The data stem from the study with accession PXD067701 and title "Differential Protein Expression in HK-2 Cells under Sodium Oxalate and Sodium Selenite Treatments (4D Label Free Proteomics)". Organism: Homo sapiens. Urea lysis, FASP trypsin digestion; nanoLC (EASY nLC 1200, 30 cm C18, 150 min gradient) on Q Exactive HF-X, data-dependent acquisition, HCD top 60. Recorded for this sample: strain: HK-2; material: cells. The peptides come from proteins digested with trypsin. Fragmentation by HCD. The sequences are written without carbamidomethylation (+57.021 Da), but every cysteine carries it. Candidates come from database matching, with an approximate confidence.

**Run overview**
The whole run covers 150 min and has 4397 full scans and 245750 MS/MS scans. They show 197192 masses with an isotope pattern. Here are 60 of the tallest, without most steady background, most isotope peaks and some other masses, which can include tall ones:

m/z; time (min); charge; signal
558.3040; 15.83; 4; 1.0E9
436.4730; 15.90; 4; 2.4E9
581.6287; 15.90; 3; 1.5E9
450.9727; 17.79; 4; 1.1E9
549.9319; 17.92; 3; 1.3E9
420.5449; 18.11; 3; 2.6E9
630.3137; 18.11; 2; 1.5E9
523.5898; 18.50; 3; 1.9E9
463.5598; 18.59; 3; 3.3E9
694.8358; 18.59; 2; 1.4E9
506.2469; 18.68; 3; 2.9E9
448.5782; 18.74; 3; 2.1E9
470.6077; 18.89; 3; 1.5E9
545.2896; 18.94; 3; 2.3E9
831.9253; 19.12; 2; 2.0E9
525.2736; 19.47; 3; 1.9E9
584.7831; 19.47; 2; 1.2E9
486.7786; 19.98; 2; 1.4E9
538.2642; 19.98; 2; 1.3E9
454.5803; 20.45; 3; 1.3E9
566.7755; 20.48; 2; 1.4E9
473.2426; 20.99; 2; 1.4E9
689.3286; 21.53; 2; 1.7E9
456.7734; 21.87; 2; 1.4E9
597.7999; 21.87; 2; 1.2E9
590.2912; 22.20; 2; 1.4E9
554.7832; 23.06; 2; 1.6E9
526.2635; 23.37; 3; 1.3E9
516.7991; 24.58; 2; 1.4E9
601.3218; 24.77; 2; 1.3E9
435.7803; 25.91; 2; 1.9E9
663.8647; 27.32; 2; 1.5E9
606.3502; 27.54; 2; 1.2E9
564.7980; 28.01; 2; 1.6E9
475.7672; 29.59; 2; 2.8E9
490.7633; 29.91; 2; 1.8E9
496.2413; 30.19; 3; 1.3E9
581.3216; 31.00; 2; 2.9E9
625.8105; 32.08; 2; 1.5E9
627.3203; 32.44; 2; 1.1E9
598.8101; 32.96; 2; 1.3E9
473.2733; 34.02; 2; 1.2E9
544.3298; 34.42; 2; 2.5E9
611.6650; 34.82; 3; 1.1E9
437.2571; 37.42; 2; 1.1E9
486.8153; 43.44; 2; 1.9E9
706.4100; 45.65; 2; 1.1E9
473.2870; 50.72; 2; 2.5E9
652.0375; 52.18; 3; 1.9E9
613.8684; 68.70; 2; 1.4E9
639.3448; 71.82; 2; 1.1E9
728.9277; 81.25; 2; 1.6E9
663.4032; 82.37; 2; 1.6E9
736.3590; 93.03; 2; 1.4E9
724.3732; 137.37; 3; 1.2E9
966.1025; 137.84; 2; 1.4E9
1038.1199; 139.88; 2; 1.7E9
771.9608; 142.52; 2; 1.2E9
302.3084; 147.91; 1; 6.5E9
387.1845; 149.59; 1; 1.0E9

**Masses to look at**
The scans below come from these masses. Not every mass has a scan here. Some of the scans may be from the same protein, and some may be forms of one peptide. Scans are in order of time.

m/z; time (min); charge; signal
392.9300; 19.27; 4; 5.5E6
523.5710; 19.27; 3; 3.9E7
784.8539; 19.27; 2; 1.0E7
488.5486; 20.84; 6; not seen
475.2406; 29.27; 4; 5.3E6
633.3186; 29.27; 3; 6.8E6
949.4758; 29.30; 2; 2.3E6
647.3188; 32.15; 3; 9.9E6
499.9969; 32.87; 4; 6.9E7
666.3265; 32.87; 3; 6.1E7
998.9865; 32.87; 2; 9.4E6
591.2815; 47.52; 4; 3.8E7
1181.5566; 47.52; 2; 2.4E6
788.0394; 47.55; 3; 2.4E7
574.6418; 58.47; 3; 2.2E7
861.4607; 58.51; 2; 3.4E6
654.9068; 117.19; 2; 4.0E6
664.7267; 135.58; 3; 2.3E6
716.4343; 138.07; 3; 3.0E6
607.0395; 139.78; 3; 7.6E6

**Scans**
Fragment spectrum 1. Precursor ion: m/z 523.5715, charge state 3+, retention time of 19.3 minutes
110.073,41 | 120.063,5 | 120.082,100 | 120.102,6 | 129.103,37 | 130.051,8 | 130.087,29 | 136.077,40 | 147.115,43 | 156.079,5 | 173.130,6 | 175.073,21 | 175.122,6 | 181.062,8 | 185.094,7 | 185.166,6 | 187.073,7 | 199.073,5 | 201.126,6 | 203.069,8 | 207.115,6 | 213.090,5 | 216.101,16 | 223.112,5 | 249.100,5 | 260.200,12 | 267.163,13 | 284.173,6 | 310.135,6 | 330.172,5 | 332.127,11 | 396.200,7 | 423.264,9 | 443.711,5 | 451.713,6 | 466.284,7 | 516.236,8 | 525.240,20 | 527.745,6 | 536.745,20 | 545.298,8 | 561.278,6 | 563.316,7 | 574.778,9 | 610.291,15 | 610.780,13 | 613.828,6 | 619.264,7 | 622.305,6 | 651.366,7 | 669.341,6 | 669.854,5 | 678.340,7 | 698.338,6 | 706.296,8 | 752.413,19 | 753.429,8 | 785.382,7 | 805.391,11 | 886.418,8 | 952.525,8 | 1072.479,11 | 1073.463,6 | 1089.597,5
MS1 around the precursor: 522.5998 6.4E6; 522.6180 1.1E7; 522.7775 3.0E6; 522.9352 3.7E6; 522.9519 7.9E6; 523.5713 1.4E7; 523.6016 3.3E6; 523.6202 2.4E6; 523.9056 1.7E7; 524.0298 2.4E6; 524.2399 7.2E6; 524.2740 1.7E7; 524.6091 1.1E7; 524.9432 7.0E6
Peak assignments:
110.073	immonium H
120.082	immonium F
129.103	y1-H2O
130.087	y1-NH3
136.077	immonium Y
147.115	y1
175.073	a2
187.073	int. GE
203.069	b2
284.173	y2
332.127	b3-H2O
443.711	y7 2+
527.745	y9-H2O 2+
536.745	y9 2+
561.278	y4
698.338	y5
785.382	y6
886.418	y7
1072.479	y9
Interpretation: DSFFGETSHNYHK
Probability: 99%
Also possible: none close
Source protein: Matrin-3 (MATR3, P43243)

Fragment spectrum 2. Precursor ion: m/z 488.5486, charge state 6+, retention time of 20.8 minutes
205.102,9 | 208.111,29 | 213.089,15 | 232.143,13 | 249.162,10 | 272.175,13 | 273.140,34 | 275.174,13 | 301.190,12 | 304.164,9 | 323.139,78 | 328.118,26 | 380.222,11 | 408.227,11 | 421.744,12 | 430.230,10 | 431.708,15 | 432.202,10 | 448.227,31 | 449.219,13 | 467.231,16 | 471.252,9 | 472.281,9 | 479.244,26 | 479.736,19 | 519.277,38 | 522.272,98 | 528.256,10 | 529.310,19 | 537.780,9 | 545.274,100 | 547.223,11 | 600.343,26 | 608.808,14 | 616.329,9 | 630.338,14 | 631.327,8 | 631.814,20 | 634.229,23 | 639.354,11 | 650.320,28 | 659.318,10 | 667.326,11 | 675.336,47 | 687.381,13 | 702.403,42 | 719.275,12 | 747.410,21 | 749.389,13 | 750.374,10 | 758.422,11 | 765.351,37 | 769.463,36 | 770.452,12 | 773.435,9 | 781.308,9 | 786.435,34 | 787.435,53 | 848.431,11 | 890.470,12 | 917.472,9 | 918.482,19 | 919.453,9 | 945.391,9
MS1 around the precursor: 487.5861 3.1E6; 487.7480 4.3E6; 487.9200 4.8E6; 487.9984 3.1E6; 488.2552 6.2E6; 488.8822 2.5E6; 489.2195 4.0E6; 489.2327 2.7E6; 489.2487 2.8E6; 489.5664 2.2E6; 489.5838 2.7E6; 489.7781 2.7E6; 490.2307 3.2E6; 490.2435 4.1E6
Peak assignments:
304.164	y2
449.219	y3-H2O
467.231	y3
528.256	y8-H2O 2+
634.229	b5
781.308	b6
945.391	y7
Interpretation: CRDDSFFGETSHNYHKFDSEYER
Probability: 60%
Also possible: anything else (prob. 40%)
Source protein: Matrin-3 (MATR3, P43243), if the peptide is right

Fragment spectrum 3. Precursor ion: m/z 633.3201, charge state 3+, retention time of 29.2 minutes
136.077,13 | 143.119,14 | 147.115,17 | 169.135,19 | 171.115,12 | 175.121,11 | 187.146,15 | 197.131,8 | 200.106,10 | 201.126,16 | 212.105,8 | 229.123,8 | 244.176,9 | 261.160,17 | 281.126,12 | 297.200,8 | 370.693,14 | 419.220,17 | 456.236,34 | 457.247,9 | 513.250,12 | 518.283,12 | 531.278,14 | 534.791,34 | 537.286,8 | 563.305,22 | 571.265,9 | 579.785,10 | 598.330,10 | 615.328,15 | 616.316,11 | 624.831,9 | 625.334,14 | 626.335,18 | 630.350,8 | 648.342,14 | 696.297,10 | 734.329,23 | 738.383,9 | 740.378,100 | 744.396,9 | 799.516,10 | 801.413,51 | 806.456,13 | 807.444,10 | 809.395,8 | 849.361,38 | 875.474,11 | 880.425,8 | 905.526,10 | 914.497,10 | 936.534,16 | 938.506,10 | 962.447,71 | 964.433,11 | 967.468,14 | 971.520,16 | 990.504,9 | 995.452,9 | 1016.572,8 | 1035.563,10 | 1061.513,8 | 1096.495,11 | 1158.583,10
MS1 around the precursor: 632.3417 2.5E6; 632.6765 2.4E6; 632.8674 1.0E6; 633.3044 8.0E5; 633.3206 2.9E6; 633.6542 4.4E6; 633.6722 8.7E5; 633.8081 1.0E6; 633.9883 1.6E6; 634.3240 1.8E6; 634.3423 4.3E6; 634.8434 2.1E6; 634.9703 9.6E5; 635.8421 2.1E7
Peak assignments:
136.077	immonium Y
175.121	y1
370.693	b7 2+
419.220	b8 2+
456.236	y4
513.250	b5
571.265	y5
579.785	y10 2+
626.335	b6
734.329	y6
740.378	b7
849.361	y7
962.447	y8
1061.513	y9
Interpretation: DRGPSLNPVLDYDHGSR
Probability: 99%
Also possible: none close
Source protein: Matrin-3 (MATR3, P43243)

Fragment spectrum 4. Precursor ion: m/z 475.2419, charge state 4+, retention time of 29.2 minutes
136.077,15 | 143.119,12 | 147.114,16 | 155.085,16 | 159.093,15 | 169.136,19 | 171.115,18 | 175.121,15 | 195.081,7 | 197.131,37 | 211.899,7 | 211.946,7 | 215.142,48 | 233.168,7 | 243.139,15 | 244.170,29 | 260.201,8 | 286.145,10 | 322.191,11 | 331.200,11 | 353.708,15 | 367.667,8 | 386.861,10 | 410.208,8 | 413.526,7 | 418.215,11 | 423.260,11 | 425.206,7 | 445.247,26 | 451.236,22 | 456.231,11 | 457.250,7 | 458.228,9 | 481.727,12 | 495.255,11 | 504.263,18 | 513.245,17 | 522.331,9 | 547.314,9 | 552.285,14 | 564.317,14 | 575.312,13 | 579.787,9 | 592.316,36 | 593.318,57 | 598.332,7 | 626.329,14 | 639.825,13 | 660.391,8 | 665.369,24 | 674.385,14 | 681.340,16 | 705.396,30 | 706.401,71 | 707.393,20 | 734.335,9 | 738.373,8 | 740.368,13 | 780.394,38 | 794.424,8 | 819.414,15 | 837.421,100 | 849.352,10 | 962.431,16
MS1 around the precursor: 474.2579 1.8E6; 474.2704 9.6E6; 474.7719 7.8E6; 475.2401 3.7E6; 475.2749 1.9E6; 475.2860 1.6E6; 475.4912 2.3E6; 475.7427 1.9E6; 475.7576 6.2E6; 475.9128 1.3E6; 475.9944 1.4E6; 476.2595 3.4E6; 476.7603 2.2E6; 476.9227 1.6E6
The same neutral mass as scan 3, in a different charge state and at about the same time. Recurring here: scan 3's b6, b7, y1, y4, y6, y7, y8 and y10 2+.
Peak assignments:
136.077	immonium Y
175.121	y1
367.667	y6 2+
386.861	y10 3+
410.208	b8-H2O 2+
456.231	y4
481.727	y8 2+
513.245	b5
579.787	y10 2+
598.332	a6
626.329	b6
734.335	y6
740.368	b7
819.414	b8-H2O
837.421	b8
849.352	y7
962.431	y8
Interpretation: DRGPSLNPVLDYDHGSR
Probability: 99%
Also possible: none close
Source protein: Matrin-3 (MATR3, P43243)

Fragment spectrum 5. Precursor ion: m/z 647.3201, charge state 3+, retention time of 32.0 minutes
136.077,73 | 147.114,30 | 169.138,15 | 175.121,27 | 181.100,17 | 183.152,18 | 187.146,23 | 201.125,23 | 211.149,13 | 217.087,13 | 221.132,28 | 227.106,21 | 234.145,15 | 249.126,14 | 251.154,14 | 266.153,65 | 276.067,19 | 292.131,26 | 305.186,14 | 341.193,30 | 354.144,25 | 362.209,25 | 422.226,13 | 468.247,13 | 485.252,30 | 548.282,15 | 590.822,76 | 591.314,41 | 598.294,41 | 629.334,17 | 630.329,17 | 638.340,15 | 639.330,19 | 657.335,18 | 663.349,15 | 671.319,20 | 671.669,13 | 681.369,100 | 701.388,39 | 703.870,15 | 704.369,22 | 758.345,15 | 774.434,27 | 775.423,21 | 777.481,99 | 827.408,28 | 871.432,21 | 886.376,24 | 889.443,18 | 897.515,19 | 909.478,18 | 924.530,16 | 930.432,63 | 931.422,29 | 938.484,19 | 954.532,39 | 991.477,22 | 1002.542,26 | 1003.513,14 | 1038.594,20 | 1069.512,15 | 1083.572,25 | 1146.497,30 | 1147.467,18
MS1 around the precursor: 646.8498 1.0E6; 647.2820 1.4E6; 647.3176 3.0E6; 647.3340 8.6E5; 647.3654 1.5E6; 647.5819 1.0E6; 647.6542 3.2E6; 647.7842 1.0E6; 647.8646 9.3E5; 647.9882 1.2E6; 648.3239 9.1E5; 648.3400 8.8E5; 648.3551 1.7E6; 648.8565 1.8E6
Peak assignments:
136.077	immonium Y
147.114	y1
341.193	y6 2+
485.252	y4
663.349	y6-H2O
681.369	y6
758.345	b6
871.432	b7
909.478	y8
1069.512	y9
1146.497	b9
Interpretation: YPHLCSICDLPVHSNK
Probability: 55%
Also possible: anything else (prob. 45%)
Source protein: Matrin-3 (MATR3, P43243), if the peptide is right

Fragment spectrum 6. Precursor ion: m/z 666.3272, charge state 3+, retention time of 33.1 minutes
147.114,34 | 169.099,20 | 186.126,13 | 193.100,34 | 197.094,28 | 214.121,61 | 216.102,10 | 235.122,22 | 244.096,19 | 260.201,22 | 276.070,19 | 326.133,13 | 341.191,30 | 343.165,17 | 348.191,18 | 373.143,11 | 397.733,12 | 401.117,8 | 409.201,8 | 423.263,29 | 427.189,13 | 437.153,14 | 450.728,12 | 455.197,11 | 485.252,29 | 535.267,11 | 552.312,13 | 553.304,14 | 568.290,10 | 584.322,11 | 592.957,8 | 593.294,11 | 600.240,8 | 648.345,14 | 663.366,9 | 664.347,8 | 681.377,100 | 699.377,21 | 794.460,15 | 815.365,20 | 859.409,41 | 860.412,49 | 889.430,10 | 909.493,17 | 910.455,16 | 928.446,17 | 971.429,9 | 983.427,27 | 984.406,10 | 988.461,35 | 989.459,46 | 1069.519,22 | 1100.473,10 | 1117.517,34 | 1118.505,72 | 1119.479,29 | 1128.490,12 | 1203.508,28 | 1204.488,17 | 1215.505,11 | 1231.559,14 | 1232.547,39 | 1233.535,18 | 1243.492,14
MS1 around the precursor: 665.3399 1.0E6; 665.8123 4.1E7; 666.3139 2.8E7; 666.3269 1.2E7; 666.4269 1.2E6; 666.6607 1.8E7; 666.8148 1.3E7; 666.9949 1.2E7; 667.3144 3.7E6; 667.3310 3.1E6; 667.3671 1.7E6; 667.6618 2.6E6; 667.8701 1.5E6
Peak assignments:
147.114	y1
193.100	a2
341.191	y6 2+
348.191	y3
397.733	y7 2+
485.252	y4
535.267	y9 2+
568.290	b5
584.322	y5
663.366	y6-H2O
664.347	y6-NH3
681.377	y6
794.460	y7
815.365	b7
909.493	y8
928.446	b8
1069.519	y9
1203.508	b10
Interpretation: GYPHLCSICDLPVHSNK
Probability: 99%
Also possible: none close
Source protein: Matrin-3 (MATR3, P43243)

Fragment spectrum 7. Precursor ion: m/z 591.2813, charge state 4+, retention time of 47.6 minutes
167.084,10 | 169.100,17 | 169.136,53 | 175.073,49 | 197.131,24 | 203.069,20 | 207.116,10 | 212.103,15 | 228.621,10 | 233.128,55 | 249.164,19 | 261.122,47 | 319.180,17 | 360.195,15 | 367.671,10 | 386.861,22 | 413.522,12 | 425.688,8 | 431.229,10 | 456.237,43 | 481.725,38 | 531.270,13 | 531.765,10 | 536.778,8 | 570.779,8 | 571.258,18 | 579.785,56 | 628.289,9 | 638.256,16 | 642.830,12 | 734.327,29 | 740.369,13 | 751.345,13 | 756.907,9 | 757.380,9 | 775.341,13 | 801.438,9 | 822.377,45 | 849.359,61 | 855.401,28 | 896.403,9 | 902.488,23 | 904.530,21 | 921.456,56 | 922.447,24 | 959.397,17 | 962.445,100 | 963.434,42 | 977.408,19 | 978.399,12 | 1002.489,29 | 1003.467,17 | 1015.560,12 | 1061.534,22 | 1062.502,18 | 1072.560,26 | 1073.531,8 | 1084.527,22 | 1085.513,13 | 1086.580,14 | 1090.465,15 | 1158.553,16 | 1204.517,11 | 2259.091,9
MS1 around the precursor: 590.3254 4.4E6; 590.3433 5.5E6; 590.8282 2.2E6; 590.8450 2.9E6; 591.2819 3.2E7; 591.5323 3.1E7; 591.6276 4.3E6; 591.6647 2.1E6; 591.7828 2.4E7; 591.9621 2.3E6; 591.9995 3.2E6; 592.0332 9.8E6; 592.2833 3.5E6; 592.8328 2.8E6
Against scan 4, the neutral mass is about 464.16 Da heavier. The peaks in common include scan 4's y4, y6, y6 2+, y7, y8, y8 2+, y10 2+ and y10 3+. Shifted by that mass: that scan's b5 to 977.408 (b9 here), b7 to 1204.517 (b11 here).
Peak assignments:
175.073	a2
203.069	b2
228.621	y4 2+
319.180	y3
367.671	y6 2+
386.861	y10 3+
456.237	y4
481.725	y8 2+
531.270	y9 2+
570.779	y10-H2O 2+
571.258	y5
579.785	y10 2+
628.289	y11-NH3 2+
734.327	y6
757.380	b14 2+
849.359	y7
959.397	b9-H2O
962.445	y8
977.408	b9
1158.553	y10
1204.517	b11
Interpretation: DSFDDRGPSLNPVLDYDHGSR
Probability: 90%
Also possible: none close
Source protein: Matrin-3 (MATR3, P43243)

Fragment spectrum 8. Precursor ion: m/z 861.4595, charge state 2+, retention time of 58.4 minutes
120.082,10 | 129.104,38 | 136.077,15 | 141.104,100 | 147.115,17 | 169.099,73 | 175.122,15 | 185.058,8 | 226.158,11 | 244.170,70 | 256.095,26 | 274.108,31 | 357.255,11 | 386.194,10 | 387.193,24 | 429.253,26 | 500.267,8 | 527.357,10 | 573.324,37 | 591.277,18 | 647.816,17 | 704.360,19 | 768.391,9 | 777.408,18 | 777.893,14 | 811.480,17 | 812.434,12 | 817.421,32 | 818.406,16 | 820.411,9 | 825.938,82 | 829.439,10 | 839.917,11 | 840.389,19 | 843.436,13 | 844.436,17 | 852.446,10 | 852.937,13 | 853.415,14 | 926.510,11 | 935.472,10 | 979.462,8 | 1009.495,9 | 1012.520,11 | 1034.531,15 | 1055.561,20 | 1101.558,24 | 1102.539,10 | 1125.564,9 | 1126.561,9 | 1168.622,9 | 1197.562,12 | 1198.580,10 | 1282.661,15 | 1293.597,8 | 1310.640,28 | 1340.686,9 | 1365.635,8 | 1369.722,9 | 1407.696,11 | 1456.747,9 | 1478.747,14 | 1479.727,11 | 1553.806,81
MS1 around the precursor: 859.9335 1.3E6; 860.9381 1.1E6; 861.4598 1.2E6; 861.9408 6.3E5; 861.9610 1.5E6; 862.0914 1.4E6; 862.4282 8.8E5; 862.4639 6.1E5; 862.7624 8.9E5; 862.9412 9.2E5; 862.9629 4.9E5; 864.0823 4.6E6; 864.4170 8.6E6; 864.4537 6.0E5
Peak assignments:
120.082	immonium F
129.104	y1-H2O
141.104	a2
147.115	y1
169.099	b2
226.158	y2-H2O
244.170	y2
357.255	y3
527.357	y5
768.391	y14-H2O 2+
777.408	y14 2+
811.480	y7
817.421	y15-NH3 2+
825.938	y15 2+
852.446	p-H2O 2+
852.937	p-NH3 2+
926.510	y8
1055.561	y9
1168.622	y10
1282.661	y11
1365.635	b13
1369.722	y12
1456.747	y13
1478.747	b14
1553.806	y14
Interpretation: APPSSNIEDFHGLLPK
Probability: 99%
Also possible: none close
Source protein: Matrin-3 (MATR3, P43243)

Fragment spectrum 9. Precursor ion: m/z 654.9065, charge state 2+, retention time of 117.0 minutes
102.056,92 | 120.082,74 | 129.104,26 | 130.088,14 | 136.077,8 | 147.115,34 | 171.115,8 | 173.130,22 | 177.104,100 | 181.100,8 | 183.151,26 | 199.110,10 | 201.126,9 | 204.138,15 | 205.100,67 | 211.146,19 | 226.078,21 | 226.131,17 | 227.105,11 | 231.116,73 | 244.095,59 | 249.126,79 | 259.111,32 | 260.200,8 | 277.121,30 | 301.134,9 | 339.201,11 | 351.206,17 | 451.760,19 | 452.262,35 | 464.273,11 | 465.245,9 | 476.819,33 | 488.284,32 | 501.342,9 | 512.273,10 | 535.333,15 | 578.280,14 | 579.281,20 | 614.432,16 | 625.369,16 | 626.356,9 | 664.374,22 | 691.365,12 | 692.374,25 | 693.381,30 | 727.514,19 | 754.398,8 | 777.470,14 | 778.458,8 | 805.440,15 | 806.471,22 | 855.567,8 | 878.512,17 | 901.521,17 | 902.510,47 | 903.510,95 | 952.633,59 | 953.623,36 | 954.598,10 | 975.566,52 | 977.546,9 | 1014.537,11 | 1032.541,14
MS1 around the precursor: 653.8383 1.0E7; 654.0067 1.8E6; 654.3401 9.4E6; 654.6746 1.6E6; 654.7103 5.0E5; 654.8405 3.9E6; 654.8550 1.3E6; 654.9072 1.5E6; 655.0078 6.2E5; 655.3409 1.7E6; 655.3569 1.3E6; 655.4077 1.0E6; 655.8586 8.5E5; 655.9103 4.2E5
Peak assignments:
102.056	a1
129.104	y1-H2O
130.088	y1-NH3
147.115	y1
244.095	b2
260.200	y2
476.819	y8 2+
501.342	y4
614.432	y5
727.514	y6
855.567	y7
952.633	y8
Interpretation: ENLPQILLQLK
Probability: 98%
Also possible: none close
Source protein: Matrin-3 (MATR3, P43243)

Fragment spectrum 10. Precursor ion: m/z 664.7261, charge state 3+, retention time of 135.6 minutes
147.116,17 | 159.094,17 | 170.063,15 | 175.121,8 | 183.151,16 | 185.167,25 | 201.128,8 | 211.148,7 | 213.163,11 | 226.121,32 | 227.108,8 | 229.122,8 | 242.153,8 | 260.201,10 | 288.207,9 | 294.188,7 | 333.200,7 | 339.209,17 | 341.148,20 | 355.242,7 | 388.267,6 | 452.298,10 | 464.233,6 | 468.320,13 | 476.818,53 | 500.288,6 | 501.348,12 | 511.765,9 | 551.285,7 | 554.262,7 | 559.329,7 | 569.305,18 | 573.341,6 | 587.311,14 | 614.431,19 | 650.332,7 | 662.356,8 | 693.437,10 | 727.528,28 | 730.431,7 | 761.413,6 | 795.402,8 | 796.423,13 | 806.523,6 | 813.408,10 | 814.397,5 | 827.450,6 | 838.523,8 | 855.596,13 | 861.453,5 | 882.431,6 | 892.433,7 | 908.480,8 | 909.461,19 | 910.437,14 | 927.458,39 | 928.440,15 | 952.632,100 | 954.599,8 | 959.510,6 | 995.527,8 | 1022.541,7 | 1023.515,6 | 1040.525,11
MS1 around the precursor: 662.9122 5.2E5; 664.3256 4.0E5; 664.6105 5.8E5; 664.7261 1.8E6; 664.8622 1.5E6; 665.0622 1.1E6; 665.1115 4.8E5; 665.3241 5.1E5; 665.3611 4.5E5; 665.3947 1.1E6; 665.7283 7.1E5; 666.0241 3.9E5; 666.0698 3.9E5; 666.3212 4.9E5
Against scan 9, the neutral mass is about 683.36 Da heavier. Shared peaks include scan 9's y1, y2, y4, y5, y6, y8 and y8 2+. Moved by the same mass: scan 9's b2 to 927.458 (b8 here).
Peak assignments:
147.116	y1
260.201	y2
339.209	int. LPQ
341.148	int. PEN
355.242	int. QIL
388.267	y3
464.233	b8 2+
476.818	y8 2+
501.348	y4
511.765	b9-H2O 2+
569.305	b10 2+
587.311	b5
614.431	y5
693.437	int. PQILLQ
727.528	y6
795.402	b7-H2O
813.408	b7
909.461	b8-H2O
910.437	b8-NH3
927.458	b8
952.632	y8
1022.541	b9-H2O
1023.515	b9-NH3
1040.525	b9
Interpretation: EDKITPENLPQILLQLK
Probability: 90%
Also possible: none close
Source protein: Matrin-3 (MATR3, P43243)

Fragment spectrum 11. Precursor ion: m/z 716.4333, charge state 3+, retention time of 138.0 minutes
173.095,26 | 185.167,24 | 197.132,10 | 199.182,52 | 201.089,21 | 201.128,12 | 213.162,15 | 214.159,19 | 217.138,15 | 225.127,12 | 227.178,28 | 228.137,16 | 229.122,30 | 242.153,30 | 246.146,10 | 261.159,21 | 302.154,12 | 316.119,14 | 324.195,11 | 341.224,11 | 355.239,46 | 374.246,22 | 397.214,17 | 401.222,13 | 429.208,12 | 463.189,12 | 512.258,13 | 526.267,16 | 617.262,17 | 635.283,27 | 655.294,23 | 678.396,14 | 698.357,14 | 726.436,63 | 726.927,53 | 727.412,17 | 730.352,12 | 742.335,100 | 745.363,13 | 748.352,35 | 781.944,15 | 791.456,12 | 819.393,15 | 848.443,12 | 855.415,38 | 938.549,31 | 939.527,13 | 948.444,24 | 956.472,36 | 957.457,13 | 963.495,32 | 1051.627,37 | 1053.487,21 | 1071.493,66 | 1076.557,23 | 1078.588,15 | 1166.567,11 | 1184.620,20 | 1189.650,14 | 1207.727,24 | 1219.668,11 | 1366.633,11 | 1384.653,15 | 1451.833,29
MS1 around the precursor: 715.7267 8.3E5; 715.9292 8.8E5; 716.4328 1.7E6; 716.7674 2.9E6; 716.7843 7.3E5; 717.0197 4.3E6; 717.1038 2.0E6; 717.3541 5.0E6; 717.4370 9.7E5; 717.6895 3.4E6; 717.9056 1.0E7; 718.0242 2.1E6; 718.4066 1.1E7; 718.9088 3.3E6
Peak assignments:
199.182	a2
227.178	b2
261.159	y2
302.154	int. PFG
341.224	int. QLV
355.239	b3
374.246	y3
401.222	int. PFGV
726.436	y13 2+
781.944	y14-H2O 2+
938.549	y8
1051.627	y9
1207.727	y11
1451.833	y13
Interpretation: LLQLVEPFGVISNHLILNK
Probability: 90%
Also possible: none close
Source protein: Matrin-3 (MATR3, P43243)

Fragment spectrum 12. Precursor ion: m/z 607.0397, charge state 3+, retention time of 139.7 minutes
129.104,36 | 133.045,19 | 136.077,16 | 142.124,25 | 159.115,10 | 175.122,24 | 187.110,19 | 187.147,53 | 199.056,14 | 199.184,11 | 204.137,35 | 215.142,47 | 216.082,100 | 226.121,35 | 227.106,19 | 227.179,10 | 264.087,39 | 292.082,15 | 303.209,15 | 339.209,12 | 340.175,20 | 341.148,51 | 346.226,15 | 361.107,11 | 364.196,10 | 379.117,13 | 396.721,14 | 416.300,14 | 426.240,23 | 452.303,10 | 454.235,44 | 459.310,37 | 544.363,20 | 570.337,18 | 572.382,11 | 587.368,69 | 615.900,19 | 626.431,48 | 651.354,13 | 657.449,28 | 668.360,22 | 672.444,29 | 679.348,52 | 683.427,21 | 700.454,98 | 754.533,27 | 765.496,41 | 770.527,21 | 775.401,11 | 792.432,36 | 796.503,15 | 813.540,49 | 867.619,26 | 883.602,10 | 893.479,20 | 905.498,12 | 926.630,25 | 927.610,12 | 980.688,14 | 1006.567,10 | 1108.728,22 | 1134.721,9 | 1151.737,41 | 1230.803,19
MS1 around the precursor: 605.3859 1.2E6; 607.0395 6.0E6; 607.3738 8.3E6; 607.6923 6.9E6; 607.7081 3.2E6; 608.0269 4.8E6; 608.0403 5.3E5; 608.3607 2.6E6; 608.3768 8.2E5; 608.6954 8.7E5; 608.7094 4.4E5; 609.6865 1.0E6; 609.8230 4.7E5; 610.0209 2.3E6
Peak assignments:
175.122	y1
187.147	a2
215.142	b2
339.209	int. LPQ
341.148	int. PEN
346.226	y2
454.235	int. PENL
459.310	y3
570.337	y4-NH3
587.368	y4
668.360	b6
679.348	int. PENLPQ
683.427	y5-NH3
700.454	y5
796.503	y6-NH3
813.540	y6
893.479	b8
926.630	y7
1006.567	b9
1134.721	y9-NH3
1151.737	y9
Interpretation: ITPENLPQILLQLK(carb)R
Probability: 90%
Also possible: none close
Source protein: Matrin-3 (MATR3, P43243)

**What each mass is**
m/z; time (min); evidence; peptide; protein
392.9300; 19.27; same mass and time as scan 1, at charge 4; DSFFGETSHNYHK; MATR3
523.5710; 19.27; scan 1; DSFFGETSHNYHK; MATR3
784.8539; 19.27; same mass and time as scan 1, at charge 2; DSFFGETSHNYHK; MATR3
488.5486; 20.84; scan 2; CRDDSFFGETSHNYHKFDSEYER (uncertain); MATR3, if the peptide is right
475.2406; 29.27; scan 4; DRGPSLNPVLDYDHGSR; MATR3
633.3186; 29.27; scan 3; DRGPSLNPVLDYDHGSR; MATR3
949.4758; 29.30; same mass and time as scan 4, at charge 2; DRGPSLNPVLDYDHGSR; MATR3
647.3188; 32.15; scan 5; YPHLCSICDLPVHSNK (uncertain); MATR3, if the peptide is right
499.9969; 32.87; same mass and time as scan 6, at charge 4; GYPHLCSICDLPVHSNK; MATR3
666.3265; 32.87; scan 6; GYPHLCSICDLPVHSNK; MATR3
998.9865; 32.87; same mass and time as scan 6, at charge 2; GYPHLCSICDLPVHSNK; MATR3
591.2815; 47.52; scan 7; DSFDDRGPSLNPVLDYDHGSR; MATR3
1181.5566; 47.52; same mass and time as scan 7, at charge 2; DSFDDRGPSLNPVLDYDHGSR; MATR3
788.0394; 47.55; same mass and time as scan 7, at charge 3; DSFDDRGPSLNPVLDYDHGSR; MATR3
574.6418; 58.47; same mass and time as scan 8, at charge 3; APPSSNIEDFHGLLPK; MATR3
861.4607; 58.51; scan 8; APPSSNIEDFHGLLPK; MATR3
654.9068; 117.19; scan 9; ENLPQILLQLK; MATR3
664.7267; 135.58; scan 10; EDKITPENLPQILLQLK; MATR3
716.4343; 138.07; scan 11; LLQLVEPFGVISNHLILNK; MATR3
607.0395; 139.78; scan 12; ITPENLPQILLQLK(carb)R; MATR3

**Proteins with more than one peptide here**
- Scans 1, 3, 4, 6, 7, 8, 9, 10, 11 and 12: 9 peptides of Matrin-3 (MATR3, P43243). These scans cover residues 130-147, 187-207, 233-245, 272-304 and 415-433 of its 847 residues. Scans 2 and 5 may belong here too.